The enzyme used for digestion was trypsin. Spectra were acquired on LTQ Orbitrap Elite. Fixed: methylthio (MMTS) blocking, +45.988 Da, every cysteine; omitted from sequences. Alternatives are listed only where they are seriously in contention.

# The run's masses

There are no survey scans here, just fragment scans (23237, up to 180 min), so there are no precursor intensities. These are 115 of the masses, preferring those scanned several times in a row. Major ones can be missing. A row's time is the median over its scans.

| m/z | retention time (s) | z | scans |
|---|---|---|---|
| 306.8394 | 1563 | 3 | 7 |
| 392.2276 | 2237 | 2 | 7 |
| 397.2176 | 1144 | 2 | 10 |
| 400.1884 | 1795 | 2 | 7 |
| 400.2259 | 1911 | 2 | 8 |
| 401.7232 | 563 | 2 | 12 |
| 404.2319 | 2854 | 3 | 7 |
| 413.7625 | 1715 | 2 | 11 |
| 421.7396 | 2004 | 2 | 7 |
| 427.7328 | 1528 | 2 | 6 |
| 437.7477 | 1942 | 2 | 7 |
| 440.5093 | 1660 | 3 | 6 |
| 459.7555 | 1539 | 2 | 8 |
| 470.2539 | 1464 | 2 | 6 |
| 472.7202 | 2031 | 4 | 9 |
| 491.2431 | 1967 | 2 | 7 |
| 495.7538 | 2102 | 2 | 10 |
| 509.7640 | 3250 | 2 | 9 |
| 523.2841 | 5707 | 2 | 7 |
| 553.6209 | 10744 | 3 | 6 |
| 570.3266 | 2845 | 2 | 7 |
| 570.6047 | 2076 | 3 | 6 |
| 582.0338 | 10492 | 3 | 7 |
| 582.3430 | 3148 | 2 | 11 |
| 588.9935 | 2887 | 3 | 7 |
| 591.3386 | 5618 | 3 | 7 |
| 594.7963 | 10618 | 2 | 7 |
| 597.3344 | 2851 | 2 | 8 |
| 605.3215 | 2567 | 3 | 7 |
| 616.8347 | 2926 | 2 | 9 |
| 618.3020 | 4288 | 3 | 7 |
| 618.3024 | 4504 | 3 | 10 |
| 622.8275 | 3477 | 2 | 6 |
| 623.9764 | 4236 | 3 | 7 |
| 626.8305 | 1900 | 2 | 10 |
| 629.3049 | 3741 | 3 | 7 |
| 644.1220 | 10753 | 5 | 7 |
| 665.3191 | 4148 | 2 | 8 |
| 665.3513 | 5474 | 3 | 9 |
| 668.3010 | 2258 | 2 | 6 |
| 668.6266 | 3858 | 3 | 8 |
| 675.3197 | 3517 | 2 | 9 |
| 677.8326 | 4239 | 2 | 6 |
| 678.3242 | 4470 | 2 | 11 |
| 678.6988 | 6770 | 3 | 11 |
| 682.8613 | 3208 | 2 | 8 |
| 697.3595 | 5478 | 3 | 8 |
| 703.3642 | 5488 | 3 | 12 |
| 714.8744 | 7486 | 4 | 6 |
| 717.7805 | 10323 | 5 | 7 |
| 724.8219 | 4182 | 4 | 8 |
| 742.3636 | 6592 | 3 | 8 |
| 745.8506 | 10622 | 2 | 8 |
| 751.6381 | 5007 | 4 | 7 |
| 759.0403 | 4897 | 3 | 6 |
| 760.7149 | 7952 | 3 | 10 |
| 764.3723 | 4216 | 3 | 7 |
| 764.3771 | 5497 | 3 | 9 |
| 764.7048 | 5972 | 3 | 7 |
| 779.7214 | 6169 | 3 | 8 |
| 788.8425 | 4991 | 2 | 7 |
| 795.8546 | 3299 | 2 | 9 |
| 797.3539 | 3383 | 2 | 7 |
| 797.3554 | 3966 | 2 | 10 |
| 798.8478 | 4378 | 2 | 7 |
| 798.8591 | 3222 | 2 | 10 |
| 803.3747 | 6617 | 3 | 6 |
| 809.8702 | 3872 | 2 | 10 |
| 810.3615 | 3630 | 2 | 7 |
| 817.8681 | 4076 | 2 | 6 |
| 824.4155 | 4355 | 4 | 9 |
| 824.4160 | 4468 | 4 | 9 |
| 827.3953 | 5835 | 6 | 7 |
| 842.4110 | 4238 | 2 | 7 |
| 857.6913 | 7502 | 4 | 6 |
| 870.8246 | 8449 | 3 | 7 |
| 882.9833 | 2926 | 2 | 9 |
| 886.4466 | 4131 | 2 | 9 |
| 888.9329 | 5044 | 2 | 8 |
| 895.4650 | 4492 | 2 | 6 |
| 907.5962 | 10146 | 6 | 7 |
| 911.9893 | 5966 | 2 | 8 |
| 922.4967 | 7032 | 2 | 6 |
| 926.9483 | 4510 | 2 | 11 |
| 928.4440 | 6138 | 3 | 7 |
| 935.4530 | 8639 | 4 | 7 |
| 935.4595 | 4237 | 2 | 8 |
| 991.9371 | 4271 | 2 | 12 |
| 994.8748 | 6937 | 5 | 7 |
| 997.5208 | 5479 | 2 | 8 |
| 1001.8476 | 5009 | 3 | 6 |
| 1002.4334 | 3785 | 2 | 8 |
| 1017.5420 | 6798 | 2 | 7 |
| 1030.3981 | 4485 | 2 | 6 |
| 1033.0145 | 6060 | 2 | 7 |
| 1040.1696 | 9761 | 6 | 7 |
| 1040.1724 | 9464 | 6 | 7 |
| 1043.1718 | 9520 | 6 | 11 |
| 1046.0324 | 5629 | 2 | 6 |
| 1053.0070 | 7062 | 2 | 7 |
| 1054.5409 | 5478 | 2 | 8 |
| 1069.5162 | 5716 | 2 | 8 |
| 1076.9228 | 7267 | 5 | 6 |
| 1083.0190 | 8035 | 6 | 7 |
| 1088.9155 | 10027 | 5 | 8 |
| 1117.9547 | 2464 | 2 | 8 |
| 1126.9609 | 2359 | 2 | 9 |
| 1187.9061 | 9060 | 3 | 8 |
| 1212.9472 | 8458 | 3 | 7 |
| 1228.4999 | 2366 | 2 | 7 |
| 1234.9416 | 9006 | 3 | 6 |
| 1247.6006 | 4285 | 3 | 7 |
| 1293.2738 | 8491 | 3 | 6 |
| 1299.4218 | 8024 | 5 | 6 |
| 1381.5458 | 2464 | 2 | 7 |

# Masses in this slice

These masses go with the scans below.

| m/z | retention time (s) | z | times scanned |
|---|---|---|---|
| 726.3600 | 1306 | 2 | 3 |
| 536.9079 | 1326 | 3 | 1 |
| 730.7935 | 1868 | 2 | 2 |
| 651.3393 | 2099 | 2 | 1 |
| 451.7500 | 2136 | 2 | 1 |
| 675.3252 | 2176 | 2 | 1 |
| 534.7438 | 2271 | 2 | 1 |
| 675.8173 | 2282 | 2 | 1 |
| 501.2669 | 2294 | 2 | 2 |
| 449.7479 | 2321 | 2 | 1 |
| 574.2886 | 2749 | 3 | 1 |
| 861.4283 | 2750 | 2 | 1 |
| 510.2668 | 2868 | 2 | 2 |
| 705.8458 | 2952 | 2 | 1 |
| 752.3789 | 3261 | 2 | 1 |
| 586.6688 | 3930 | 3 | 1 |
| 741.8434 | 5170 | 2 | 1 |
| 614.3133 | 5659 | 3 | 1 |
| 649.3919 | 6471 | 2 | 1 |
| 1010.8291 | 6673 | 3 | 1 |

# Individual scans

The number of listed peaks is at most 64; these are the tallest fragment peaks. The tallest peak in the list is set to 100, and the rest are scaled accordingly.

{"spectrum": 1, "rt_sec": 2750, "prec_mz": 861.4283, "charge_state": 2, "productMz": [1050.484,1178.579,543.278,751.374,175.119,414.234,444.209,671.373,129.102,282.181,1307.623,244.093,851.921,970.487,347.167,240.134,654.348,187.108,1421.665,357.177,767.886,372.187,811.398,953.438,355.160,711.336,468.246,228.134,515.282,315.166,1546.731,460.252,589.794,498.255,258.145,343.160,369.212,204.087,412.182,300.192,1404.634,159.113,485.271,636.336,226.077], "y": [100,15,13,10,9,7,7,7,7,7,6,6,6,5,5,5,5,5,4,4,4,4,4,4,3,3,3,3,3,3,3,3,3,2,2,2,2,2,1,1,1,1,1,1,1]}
What it could be:
1) VSLNEKPSDQYLGDR with an M+1 precursor (confidence 99%)
Peak labels: 175.119 -> y1, 347.167 -> y3, 460.252 -> y4, 751.374 -> y6, 953.438 -> y8, 1050.484 -> y9, 1178.579 -> y10, 589.794 -> y10^2, 1307.623 -> y11, 1421.665 -> y12, 711.336 -> y12^2, 767.886 -> y13^2, 811.398 -> y14^2, 187.108 -> b2, 300.192 -> b3, 414.234 -> b4, 543.278 -> b5, 671.373 -> b6, 970.487 -> b9, 1546.731 -> b14, 1404.634 -> y12-NH3, 282.181 -> b3-H2O, 654.348 -> b6-NH3, 159.113 -> a2, 515.282 -> a5, 851.921 -> precursor-H2O^2, 228.134 -> int(LN), 240.134 -> int(EK-H2O), 244.093 -> int(NE), 258.145 -> int(EK), 315.166 -> int(SLN), 357.177 -> int(LNE), 372.187 -> int(NEK), 444.209 -> int(SLNE), 485.271 -> int(LNEK)

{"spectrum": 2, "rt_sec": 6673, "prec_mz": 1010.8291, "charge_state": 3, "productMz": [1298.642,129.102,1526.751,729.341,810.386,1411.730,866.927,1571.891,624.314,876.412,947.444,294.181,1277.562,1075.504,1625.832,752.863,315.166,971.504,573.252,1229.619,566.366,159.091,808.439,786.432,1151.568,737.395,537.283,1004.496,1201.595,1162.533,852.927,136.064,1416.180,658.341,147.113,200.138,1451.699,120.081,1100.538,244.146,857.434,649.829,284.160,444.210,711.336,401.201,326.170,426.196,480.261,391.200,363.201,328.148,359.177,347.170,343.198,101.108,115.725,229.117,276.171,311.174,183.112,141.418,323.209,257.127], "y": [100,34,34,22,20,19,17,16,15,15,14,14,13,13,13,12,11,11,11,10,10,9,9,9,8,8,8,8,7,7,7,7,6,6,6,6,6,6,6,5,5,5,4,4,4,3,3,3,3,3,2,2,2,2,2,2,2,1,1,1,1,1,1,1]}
What it could be:
1) KADEEGVFAQSDKVDLPTEYAISGWFK (confidence 99%)
Peak labels: 147.113 -> y1, 294.181 -> y2, 480.261 -> y3, 537.283 -> y4, 624.314 -> y5, 737.395 -> y6, 808.439 -> y7, 971.504 -> y8, 1100.538 -> y9, 1201.595 -> y10, 1298.642 -> y11, 649.829 -> y11^2, 1411.730 -> y12, 1526.751 -> y13, 1625.832 -> y14, 1151.568 -> y20^2, 1229.619 -> y22^2, 1416.180 -> y25^2, 1451.699 -> y26^2, 200.138 -> b2, 315.166 -> b3, 444.210 -> b4, 573.252 -> b5, 729.341 -> b7, 876.412 -> b8, 947.444 -> b9, 1075.504 -> b10, 1162.533 -> b11, 1277.562 -> b12, 752.863 -> b14^2, 810.386 -> b15^2, 866.927 -> b16^2, 129.102 -> y1-H2O, 276.171 -> y2-H2O, 183.112 -> b2-NH3, 426.196 -> b4-H2O, 711.336 -> b7-H2O, 101.108 -> a1, 229.117 -> int(DL), 326.170 -> int(DLP), 328.148 -> int(PTE), 343.198 -> int(DKV), 347.170 -> int(FAQ), 120.081 -> imm. F, 159.091 -> imm. W

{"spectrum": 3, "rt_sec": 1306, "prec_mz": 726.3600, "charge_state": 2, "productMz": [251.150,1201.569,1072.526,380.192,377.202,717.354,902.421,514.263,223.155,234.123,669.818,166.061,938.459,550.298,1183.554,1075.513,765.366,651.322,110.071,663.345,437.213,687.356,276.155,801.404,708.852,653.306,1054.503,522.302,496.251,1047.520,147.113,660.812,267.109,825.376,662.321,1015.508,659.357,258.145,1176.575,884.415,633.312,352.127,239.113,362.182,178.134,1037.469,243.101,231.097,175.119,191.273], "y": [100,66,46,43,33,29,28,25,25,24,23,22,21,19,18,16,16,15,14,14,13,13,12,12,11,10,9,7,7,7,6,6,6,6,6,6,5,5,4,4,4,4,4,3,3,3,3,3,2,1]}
What it could be:
1) LHEGLHNHHTEK (confidence 99%)
Peak labels: 147.113 -> y1, 276.155 -> y2, 377.202 -> y3, 514.263 -> y4, 651.322 -> y5, 765.366 -> y6, 902.421 -> y7, 1015.508 -> y8, 1072.526 -> y9, 1201.569 -> y10, 669.818 -> y11^2, 251.150 -> b2, 380.192 -> b3, 437.213 -> b4, 550.298 -> b5, 687.356 -> b6, 801.404 -> b7, 938.459 -> b8, 1075.513 -> b9, 1176.575 -> b10, 653.306 -> b11^2, 258.145 -> y2-H2O, 496.251 -> y4-H2O, 633.312 -> y5-H2O, 884.415 -> y7-H2O, 1183.554 -> y10-H2O, 660.812 -> y11-H2O^2, 362.182 -> b3-H2O, 223.155 -> a2, 522.302 -> a5, 659.357 -> a6, 1047.520 -> a9, 717.354 -> precursor-H2O^2, 231.097 -> int(TE), 239.113 -> int(HT), 267.109 -> int(HE), 110.071 -> imm. H

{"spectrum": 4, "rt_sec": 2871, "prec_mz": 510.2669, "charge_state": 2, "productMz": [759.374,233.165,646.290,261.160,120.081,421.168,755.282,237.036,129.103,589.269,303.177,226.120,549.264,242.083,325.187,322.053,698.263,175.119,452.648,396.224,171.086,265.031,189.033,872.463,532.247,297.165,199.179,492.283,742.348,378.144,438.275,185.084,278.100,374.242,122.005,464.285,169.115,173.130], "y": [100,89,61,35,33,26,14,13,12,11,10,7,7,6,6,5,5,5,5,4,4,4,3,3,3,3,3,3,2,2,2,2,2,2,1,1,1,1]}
What it could be:
1) FILGGNDAGR (confidence 99%)
Peak labels: 175.119 -> y1, 303.177 -> y3, 532.247 -> y5, 589.269 -> y6, 646.290 -> y7, 759.374 -> y8, 872.463 -> y9, 261.160 -> b2, 374.242 -> b3, 742.348 -> y8-NH3, 233.165 -> a2, 120.081 -> imm. F

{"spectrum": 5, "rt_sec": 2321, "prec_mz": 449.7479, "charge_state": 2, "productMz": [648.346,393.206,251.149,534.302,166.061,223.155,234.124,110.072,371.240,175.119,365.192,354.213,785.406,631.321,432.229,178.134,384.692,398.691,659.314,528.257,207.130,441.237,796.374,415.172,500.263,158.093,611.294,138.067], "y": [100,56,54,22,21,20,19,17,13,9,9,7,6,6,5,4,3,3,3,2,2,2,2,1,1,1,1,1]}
What it could be:
1) LHNYPVR (confidence 99%)
Peak labels: 175.119 -> y1, 371.240 -> y3, 534.302 -> y4, 648.346 -> y5, 785.406 -> y6, 393.206 -> y6^2, 251.149 -> b2, 365.192 -> b3, 528.257 -> b4, 158.093 -> y1-NH3, 354.213 -> y3-NH3, 631.321 -> y5-NH3, 384.692 -> y6-NH3^2, 223.155 -> a2, 500.263 -> a4, 441.237 -> precursor-NH3^2, 415.172 -> int(HNY), 110.072 -> imm. H

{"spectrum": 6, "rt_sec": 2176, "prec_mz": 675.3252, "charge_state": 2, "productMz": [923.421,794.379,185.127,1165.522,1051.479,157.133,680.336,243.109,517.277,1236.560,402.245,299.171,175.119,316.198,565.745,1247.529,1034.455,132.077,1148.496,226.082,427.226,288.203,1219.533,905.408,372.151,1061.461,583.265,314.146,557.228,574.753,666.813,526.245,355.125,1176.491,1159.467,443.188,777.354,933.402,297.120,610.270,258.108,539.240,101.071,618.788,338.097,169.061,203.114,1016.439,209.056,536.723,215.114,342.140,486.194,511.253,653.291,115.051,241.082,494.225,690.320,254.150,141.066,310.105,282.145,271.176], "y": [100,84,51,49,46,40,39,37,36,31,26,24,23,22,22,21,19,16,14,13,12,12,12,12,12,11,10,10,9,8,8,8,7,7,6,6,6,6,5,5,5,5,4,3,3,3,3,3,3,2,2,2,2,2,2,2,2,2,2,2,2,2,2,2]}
What it could be:
1) IANQENYDNIR (confidence 99%)
Peak labels: 175.119 -> y1, 288.203 -> y2, 402.245 -> y3, 517.277 -> y4, 680.336 -> y5, 794.379 -> y6, 923.421 -> y7, 1051.479 -> y8, 526.245 -> y8^2, 1165.522 -> y9, 583.265 -> y9^2, 1236.560 -> y10, 618.788 -> y10^2, 185.127 -> b2, 299.171 -> b3, 427.226 -> b4, 777.354 -> y6-NH3, 905.408 -> y7-H2O, 1034.455 -> y8-NH3, 1148.496 -> y9-NH3, 574.753 -> y9-NH3^2, 1219.533 -> y10-NH3, 610.270 -> y10-NH3^2, 282.145 -> b3-NH3, 539.240 -> b5-NH3, 653.291 -> b6-NH3, 157.133 -> a2, 271.176 -> a3, 666.813 -> precursor-NH3^2, 215.114 -> int(NQ-CO), 243.109 -> int(NQ), 258.108 -> int(QE), 314.146 -> int(ANQ), 372.151 -> int(NQE), 443.188 -> int(ANQE), 486.194 -> int(NQEN), 101.071 -> imm. Q

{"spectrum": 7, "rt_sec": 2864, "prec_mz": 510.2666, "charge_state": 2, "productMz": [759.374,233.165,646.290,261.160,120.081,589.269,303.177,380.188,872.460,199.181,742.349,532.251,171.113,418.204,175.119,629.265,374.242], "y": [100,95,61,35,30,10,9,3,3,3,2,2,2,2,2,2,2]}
The same precursor as scan 4 and at about the same time. The peaks in common include scan 4's b3, y1, y3, y5, y6, y7, y8 and y9.
What it could be:
1) FILGGNDAGR (confidence 99%)
Peak labels: 175.119 -> y1, 303.177 -> y3, 418.204 -> y4, 532.251 -> y5, 589.269 -> y6, 646.290 -> y7, 759.374 -> y8, 380.188 -> y8^2, 872.460 -> y9, 261.160 -> b2, 374.242 -> b3, 629.265 -> y7-NH3, 742.349 -> y8-NH3, 233.165 -> a2, 171.113 -> int(LG), 120.081 -> imm. F

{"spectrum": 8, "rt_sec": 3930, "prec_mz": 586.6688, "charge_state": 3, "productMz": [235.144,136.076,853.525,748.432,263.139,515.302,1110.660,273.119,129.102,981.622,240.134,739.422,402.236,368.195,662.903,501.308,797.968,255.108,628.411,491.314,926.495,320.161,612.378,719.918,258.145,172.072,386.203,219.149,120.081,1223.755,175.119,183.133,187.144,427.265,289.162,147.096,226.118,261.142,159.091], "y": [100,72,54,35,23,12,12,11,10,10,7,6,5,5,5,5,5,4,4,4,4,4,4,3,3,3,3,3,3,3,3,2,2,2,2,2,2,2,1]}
What it could be:
1) YVGNTLEKPQILLNR (confidence 99%)
Peak labels: 175.119 -> y1, 289.162 -> y2, 628.411 -> y5, 853.525 -> y7, 427.265 -> y7^2, 981.622 -> y8, 491.314 -> y8^2, 1110.660 -> y9, 1223.755 -> y10, 612.378 -> y10^2, 662.903 -> y11^2, 719.918 -> y12^2, 748.432 -> y13^2, 797.968 -> y14^2, 263.139 -> b2, 320.161 -> b3, 739.422 -> y13-H2O^2, 235.144 -> a2, 172.072 -> int(GN), 226.118 -> int(PQ), 240.134 -> int(EK-H2O), 255.108 -> int(GNT-H2O), 258.145 -> int(EK), 273.119 -> int(GNT), 386.203 -> int(GNTL), 136.076 -> imm. Y

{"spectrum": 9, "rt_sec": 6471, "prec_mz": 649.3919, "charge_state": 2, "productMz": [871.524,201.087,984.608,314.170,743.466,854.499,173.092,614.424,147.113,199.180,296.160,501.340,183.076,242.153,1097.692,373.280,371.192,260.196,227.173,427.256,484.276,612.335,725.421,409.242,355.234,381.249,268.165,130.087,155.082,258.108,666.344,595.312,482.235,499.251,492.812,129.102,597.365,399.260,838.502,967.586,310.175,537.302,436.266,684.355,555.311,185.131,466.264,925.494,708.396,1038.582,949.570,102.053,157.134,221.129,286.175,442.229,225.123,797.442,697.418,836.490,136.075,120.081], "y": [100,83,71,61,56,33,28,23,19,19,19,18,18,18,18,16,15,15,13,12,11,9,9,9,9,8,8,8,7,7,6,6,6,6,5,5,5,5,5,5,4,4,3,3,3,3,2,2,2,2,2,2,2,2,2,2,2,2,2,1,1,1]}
What it could be: no confident match

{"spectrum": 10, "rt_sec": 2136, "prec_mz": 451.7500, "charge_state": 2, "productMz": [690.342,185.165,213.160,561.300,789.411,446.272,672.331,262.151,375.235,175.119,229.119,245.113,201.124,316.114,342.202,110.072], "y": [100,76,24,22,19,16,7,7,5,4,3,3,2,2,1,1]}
What it could be:
1) LVEDAISR (confidence 99%)
Peak labels: 175.119 -> y1, 262.151 -> y2, 375.235 -> y3, 446.272 -> y4, 561.300 -> y5, 690.342 -> y6, 789.411 -> y7, 213.160 -> b2, 342.202 -> b3, 672.331 -> y6-H2O, 185.165 -> a2, 201.124 -> int(IS), 229.119 -> int(VE), 316.114 -> int(EDA)

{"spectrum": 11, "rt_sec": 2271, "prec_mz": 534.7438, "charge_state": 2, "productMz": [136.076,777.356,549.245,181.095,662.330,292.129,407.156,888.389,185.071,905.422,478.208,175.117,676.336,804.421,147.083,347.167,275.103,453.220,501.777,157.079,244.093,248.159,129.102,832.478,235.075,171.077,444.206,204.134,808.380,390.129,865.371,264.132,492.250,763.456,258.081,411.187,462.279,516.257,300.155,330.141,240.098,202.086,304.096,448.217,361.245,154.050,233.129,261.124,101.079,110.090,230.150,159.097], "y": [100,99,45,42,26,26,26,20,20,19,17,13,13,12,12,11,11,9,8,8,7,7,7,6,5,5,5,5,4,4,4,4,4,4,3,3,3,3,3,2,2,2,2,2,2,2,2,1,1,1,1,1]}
What it could be:
1) YQDIAMGDR (confidence 99%)
Peak labels: 175.117 -> y1, 347.167 -> y3, 478.208 -> y4, 549.245 -> y5, 662.330 -> y6, 777.356 -> y7, 905.422 -> y8, 292.129 -> b2, 407.156 -> b3, 330.141 -> y3-NH3, 888.389 -> y8-NH3, 444.206 -> y8-H2O^2, 275.103 -> b2-NH3, 390.129 -> b3-NH3, 264.132 -> a2, 244.093 -> int(QD), 300.155 -> int(DIA), 304.096 -> int(MGD), 136.076 -> imm. Y

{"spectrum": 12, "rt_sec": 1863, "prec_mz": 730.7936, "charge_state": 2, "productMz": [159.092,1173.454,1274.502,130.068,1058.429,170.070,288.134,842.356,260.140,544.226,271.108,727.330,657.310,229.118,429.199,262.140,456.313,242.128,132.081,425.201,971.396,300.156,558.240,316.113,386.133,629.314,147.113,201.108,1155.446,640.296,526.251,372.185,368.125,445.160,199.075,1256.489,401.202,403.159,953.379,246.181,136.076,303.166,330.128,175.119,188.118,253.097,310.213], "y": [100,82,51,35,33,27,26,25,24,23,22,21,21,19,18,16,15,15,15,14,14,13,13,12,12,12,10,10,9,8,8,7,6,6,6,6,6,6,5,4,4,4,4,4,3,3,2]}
What it could be:
1) WTDSEDSNTYDK (confidence 99%)
Peak labels: 147.113 -> y1, 262.140 -> y2, 425.201 -> y3, 526.251 -> y4, 640.296 -> y5, 727.330 -> y6, 842.356 -> y7, 971.396 -> y8, 1058.429 -> y9, 1173.454 -> y10, 1274.502 -> y11, 288.134 -> b2, 403.159 -> b3, 953.379 -> y8-H2O, 1155.446 -> y10-H2O, 1256.489 -> y11-H2O, 260.140 -> a2, 136.076 -> imm. Y, 159.092 -> imm. W

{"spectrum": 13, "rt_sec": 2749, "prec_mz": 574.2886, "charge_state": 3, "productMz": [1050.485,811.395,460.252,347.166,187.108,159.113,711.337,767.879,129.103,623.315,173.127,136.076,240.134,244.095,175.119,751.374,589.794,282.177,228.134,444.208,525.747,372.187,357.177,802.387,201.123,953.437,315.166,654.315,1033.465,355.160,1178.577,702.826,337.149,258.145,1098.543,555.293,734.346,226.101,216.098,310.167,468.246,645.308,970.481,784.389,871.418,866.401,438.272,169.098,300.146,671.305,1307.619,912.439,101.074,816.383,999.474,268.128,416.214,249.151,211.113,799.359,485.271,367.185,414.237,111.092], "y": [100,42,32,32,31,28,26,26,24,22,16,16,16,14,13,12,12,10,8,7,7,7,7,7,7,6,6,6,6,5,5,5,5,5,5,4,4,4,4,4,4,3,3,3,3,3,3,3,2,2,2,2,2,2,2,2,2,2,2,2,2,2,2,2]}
What it could be:
1) VSLNEKPSDQYLGDR (confidence 99%)
Peak labels: 175.119 -> y1, 347.166 -> y3, 460.252 -> y4, 623.315 -> y5, 751.374 -> y6, 866.401 -> y7, 953.437 -> y8, 1050.485 -> y9, 525.747 -> y9^2, 1178.577 -> y10, 589.794 -> y10^2, 1307.619 -> y11, 654.315 -> y11^2, 711.337 -> y12^2, 767.879 -> y13^2, 811.395 -> y14^2, 187.108 -> b2, 414.237 -> b4, 970.481 -> b9, 1098.543 -> b10, 734.346 -> y6-NH3, 367.185 -> y6-H2O^2, 1033.465 -> y9-NH3, 645.308 -> y11-H2O^2, 702.826 -> y12-NH3^2, 802.387 -> y14-H2O^2, 169.098 -> b2-H2O, 159.113 -> a2, 201.123 -> int(SL), 216.098 -> int(NE-CO), 228.134 -> int(LN), 240.134 -> int(EK-H2O), 244.095 -> int(NE), 258.145 -> int(EK), 315.166 -> int(SLN), 357.177 -> int(LNE), 372.187 -> int(NEK), 444.208 -> int(SLNE), 485.271 -> int(LNEK), 136.076 -> imm. Y

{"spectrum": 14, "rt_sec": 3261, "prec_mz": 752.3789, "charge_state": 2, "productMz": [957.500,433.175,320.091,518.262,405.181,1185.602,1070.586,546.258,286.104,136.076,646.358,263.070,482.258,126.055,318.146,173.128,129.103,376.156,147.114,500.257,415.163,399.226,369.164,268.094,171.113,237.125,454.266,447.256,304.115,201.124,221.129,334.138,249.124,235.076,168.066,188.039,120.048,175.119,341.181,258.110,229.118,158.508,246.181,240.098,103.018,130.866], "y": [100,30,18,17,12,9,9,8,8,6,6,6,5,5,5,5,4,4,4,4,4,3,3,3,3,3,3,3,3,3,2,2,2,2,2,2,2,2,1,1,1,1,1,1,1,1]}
What it could be:
1) IGM(ox)DLPDVQANSVK with an M+1 precursor (confidence 99%)
Peak labels: 147.114 -> y1, 246.181 -> y2, 447.256 -> y4, 646.358 -> y6, 957.500 -> y9, 1070.586 -> y10, 1185.602 -> y11, 171.113 -> b2, 318.146 -> b3, 433.175 -> b4, 546.258 -> b5, 129.103 -> y1-H2O, 415.163 -> b4-H2O, 482.258 -> b5-CH4SO, 405.181 -> a4, 518.262 -> a5, 201.124 -> int(DL-CO), 229.118 -> int(DL), 235.076 -> int(M(ox)D-CO), 263.070 -> int(M(ox)D), 320.091 -> int(GM(ox)D), 376.156 -> int(M(ox)DL)

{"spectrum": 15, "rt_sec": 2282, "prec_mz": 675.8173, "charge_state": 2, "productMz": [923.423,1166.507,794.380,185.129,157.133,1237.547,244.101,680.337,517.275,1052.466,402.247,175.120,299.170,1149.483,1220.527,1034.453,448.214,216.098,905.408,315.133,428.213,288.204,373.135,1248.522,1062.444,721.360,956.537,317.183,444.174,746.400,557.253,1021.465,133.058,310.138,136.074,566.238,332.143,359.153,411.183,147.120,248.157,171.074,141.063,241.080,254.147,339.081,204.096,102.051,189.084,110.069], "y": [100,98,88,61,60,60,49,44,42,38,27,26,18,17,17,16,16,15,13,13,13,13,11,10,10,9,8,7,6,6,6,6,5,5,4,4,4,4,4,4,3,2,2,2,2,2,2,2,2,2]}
Compared with scan 6, the neutral mass is about 0.98 Da heavier. The peaks in common include scan 6's b3, y1, y2, y3, y4, y5, y6 and y7. Shifted by that mass: scan 6's b4 to 428.213, y8 to 1052.466, y9 to 1166.507, y10 to 1237.547.
What it could be:
1) IANQ(deam)ENYDNIR (confidence 99%)
Peak labels: 175.120 -> y1, 288.204 -> y2, 402.247 -> y3, 517.275 -> y4, 680.337 -> y5, 794.380 -> y6, 923.423 -> y7, 1052.466 -> y8, 1166.507 -> y9, 1237.547 -> y10, 185.129 -> b2, 299.170 -> b3, 428.213 -> b4, 557.253 -> b5, 905.408 -> y7-H2O, 1034.453 -> y8-H2O, 1149.483 -> y9-NH3, 1220.527 -> y10-NH3, 157.133 -> a2, 315.133 -> int(ANQ(deam)), 373.135 -> int(NQ(deam)E), 444.174 -> int(ANQ(deam)E), 136.074 -> imm. Y

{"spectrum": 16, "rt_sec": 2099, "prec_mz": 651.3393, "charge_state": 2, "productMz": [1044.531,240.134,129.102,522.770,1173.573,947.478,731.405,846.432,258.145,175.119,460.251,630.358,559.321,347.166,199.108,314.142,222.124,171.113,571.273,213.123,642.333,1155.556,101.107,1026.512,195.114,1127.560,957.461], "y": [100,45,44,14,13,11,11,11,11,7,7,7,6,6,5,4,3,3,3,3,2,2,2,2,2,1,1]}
What it could be:
1) KEPTDTAVLGDR (confidence 99%)
Peak labels: 175.119 -> y1, 347.166 -> y3, 460.251 -> y4, 559.321 -> y5, 630.358 -> y6, 731.405 -> y7, 846.432 -> y8, 947.478 -> y9, 1044.531 -> y10, 522.770 -> y10^2, 1173.573 -> y11, 258.145 -> b2, 571.273 -> b5, 1127.560 -> b11, 1026.512 -> y10-H2O, 1155.556 -> y11-H2O, 240.134 -> b2-H2O, 101.107 -> a1, 642.333 -> precursor-H2O^2, 171.113 -> int(AV), 199.108 -> int(PT)

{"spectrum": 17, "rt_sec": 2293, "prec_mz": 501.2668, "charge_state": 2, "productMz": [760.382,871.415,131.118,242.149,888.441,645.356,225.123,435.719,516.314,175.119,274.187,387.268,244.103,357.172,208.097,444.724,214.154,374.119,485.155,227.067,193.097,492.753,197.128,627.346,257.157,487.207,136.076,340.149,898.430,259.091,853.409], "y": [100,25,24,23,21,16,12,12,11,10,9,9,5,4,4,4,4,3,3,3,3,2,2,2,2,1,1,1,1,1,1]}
What it could be:
1) LQDEEIVR (confidence 99%)
Peak labels: 175.119 -> y1, 274.187 -> y2, 387.268 -> y3, 516.314 -> y4, 645.356 -> y5, 760.382 -> y6, 888.441 -> y7, 444.724 -> y7^2, 242.149 -> b2, 357.172 -> b3, 257.157 -> y2-NH3, 627.346 -> y5-H2O, 871.415 -> y7-NH3, 435.719 -> y7-H2O^2, 225.123 -> b2-NH3, 340.149 -> b3-NH3, 214.154 -> a2, 492.753 -> precursor-NH3^2, 259.091 -> int(EE), 374.119 -> int(DEE)

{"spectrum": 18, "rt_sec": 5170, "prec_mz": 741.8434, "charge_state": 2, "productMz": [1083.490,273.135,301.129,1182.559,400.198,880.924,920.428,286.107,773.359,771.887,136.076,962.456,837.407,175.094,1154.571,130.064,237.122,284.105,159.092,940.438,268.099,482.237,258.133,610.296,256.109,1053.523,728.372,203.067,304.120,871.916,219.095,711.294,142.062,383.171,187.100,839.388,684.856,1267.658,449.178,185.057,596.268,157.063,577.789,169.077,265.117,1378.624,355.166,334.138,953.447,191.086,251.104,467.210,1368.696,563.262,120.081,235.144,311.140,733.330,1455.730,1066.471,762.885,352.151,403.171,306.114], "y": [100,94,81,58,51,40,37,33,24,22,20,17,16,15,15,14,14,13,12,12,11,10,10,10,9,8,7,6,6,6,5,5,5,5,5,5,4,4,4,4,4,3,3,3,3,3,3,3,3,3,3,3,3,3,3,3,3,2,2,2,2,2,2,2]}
What it could be:
1) NWVYFYQGYSR (confidence 99%)
Peak labels: 482.237 -> y4, 610.296 -> y5, 773.359 -> y6, 920.428 -> y7, 1083.490 -> y8, 1182.559 -> y9, 301.129 -> b2, 400.198 -> b3, 563.262 -> b4, 1066.471 -> y8-NH3, 284.105 -> b2-NH3, 383.171 -> b3-NH3, 273.135 -> a2, 733.330 -> precursor-NH3^2, 251.104 -> int(YS), 311.140 -> int(YF), 120.081 -> imm. F, 136.076 -> imm. Y, 159.092 -> imm. W

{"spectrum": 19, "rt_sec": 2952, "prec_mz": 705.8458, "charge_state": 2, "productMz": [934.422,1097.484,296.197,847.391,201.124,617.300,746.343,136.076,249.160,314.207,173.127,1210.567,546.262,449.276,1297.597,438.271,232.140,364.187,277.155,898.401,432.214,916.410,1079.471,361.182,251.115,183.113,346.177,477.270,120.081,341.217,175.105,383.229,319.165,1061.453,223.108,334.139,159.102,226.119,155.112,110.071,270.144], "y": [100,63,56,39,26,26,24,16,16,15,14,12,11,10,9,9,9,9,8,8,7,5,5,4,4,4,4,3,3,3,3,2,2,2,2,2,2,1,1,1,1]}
What it could be:
1) LSLYSTEANAEGR (confidence 99%)
Peak labels: 232.140 -> y2, 361.182 -> y3, 546.262 -> y5, 617.300 -> y6, 746.343 -> y7, 847.391 -> y8, 934.422 -> y9, 1097.484 -> y10, 1210.567 -> y11, 1297.597 -> y12, 201.124 -> b2, 314.207 -> b3, 477.270 -> b4, 916.410 -> y9-H2O, 1079.471 -> y10-H2O, 183.113 -> b2-H2O, 296.197 -> b3-H2O, 173.127 -> a2, 449.276 -> a4, 249.160 -> int(LY-CO), 277.155 -> int(LY), 346.177 -> int(SLY-H2O), 364.187 -> int(SLY), 136.076 -> imm. Y

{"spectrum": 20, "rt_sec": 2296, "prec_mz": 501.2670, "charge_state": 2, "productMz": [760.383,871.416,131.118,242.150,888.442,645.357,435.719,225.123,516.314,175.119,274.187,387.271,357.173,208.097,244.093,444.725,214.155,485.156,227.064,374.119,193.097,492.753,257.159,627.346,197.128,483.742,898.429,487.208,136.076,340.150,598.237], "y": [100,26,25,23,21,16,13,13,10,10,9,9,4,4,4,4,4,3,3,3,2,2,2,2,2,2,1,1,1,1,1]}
The same precursor as scan 17 and at about the same time. Shared peaks include that scan's y1, y2, y3, y4, y5, y6, y7 and y7^2.
What it could be:
1) LQDEEIVR (confidence 99%)
Peak labels: 175.119 -> y1, 274.187 -> y2, 387.271 -> y3, 516.314 -> y4, 645.357 -> y5, 760.383 -> y6, 888.442 -> y7, 444.725 -> y7^2, 242.150 -> b2, 357.173 -> b3, 257.159 -> y2-NH3, 627.346 -> y5-H2O, 871.416 -> y7-NH3, 435.719 -> y7-H2O^2, 225.123 -> b2-NH3, 340.150 -> b3-NH3, 598.237 -> b5-NH3, 214.155 -> a2, 492.753 -> precursor-NH3^2, 244.093 -> int(QD), 374.119 -> int(DEE)

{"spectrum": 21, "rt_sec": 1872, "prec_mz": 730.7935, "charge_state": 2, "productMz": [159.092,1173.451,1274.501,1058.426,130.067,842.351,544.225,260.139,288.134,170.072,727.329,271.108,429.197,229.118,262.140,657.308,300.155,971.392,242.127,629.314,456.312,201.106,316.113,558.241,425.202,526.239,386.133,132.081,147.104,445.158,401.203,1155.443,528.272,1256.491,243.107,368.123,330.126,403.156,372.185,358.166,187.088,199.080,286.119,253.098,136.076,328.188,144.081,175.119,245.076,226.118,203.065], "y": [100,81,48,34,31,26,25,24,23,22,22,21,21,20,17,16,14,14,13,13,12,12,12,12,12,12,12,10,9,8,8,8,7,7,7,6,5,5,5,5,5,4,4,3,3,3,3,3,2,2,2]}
The same precursor as scan 12 and at about the same time. Recurring here: scan 12's y2, y3, y6, y7, y8, y9, y10 and y11.
What it could be:
1) WTDSEDSNTYDK (confidence 99%)
Peak labels: 262.140 -> y2, 425.202 -> y3, 727.329 -> y6, 842.351 -> y7, 971.392 -> y8, 1058.426 -> y9, 1173.451 -> y10, 1274.501 -> y11, 288.134 -> b2, 403.156 -> b3, 1155.443 -> y10-H2O, 1256.491 -> y11-H2O, 260.139 -> a2, 203.065 -> int(DS), 245.076 -> int(ED), 136.076 -> imm. Y, 159.092 -> imm. W

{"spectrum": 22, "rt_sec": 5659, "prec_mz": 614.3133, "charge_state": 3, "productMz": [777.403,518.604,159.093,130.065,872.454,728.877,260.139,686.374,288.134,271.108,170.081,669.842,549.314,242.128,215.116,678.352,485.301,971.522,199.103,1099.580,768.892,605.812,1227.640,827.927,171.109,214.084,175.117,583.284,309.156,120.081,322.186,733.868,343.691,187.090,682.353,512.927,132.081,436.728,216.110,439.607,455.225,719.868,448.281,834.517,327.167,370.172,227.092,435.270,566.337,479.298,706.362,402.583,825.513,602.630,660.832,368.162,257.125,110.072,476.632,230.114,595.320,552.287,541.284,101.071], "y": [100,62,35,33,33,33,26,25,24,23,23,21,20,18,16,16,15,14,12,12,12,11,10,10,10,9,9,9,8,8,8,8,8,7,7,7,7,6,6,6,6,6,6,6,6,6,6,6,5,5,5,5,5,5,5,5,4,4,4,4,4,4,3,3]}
What it could be:
1) WTPTQQQVWHNIFR (confidence 99%)
Peak labels: 175.117 -> y1, 322.186 -> y2, 435.270 -> y3, 549.314 -> y4, 686.374 -> y5, 343.691 -> y5^2, 872.454 -> y6, 436.728 -> y6^2, 971.522 -> y7, 1099.580 -> y8, 1227.640 -> y9, 678.352 -> y10^2, 728.877 -> y11^2, 777.403 -> y12^2, 518.604 -> y12^3, 827.927 -> y13^2, 552.287 -> y13^3, 288.134 -> b2, 605.812 -> y9-NH3^2, 669.842 -> y10-NH3^2, 719.868 -> y11-H2O^2, 768.892 -> y12-NH3^2, 260.139 -> a2, 230.114 -> int(TQ), 257.125 -> int(QQ), 309.156 -> int(PTQ-H2O), 327.167 -> int(PTQ), 455.225 -> int(PTQQ), 583.284 -> int(PTQQQ), 682.353 -> int(PTQQQV), 101.071 -> imm. Q, 110.072 -> imm. H, 120.081 -> imm. F, 159.093 -> imm. W

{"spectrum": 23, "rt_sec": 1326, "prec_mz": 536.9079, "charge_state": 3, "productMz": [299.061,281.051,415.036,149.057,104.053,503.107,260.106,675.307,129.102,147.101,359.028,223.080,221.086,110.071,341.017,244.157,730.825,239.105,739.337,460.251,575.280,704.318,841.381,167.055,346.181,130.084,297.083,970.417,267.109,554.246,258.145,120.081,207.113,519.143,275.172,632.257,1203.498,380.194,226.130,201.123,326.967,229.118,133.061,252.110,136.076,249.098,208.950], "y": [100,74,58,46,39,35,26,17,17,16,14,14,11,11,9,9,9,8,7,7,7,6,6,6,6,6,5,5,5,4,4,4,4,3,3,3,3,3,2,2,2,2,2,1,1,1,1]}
What it could be:
1) MQLEHEHEN(deam)NAQK (confidence 95%)
Peak labels: 275.172 -> y2, 460.251 -> y4, 575.280 -> y5, 704.318 -> y6, 841.381 -> y7, 970.417 -> y8, 554.246 -> y9^2, 675.307 -> y11^2, 739.337 -> y12^2, 260.106 -> b2, 632.257 -> b10^2, 129.102 -> y1-H2O, 130.084 -> y1-NH3, 258.145 -> y2-NH3, 730.825 -> y12-NH3^2, 380.194 -> int(LEH), 104.053 -> imm. M, 110.071 -> imm. H

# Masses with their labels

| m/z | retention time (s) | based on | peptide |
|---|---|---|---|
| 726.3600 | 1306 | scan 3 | LHEGLHNHHTEK |
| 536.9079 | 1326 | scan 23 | MQLEHEHEN(deam)NAQK |
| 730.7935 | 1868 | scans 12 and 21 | WTDSEDSNTYDK |
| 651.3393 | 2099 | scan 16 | KEPTDTAVLGDR |
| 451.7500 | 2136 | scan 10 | LVEDAISR |
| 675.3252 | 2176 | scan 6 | IANQENYDNIR |
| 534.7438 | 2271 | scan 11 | YQDIAMGDR |
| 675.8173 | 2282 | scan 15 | IANQ(deam)ENYDNIR |
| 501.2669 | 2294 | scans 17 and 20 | LQDEEIVR |
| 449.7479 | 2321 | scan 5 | LHNYPVR |
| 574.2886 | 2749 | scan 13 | VSLNEKPSDQYLGDR |
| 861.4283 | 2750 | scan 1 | VSLNEKPSDQYLGDR with an M+1 precursor |
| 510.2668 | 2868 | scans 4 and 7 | FILGGNDAGR |
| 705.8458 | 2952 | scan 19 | LSLYSTEANAEGR |
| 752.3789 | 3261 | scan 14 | IGM(ox)DLPDVQANSVK with an M+1 precursor |
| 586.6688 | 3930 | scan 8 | YVGNTLEKPQILLNR |
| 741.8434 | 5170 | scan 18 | NWVYFYQGYSR |
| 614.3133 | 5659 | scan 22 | WTPTQQQVWHNIFR |
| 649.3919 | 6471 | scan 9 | not assigned |
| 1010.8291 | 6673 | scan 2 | KADEEGVFAQSDKVDLPTEYAISGWFK |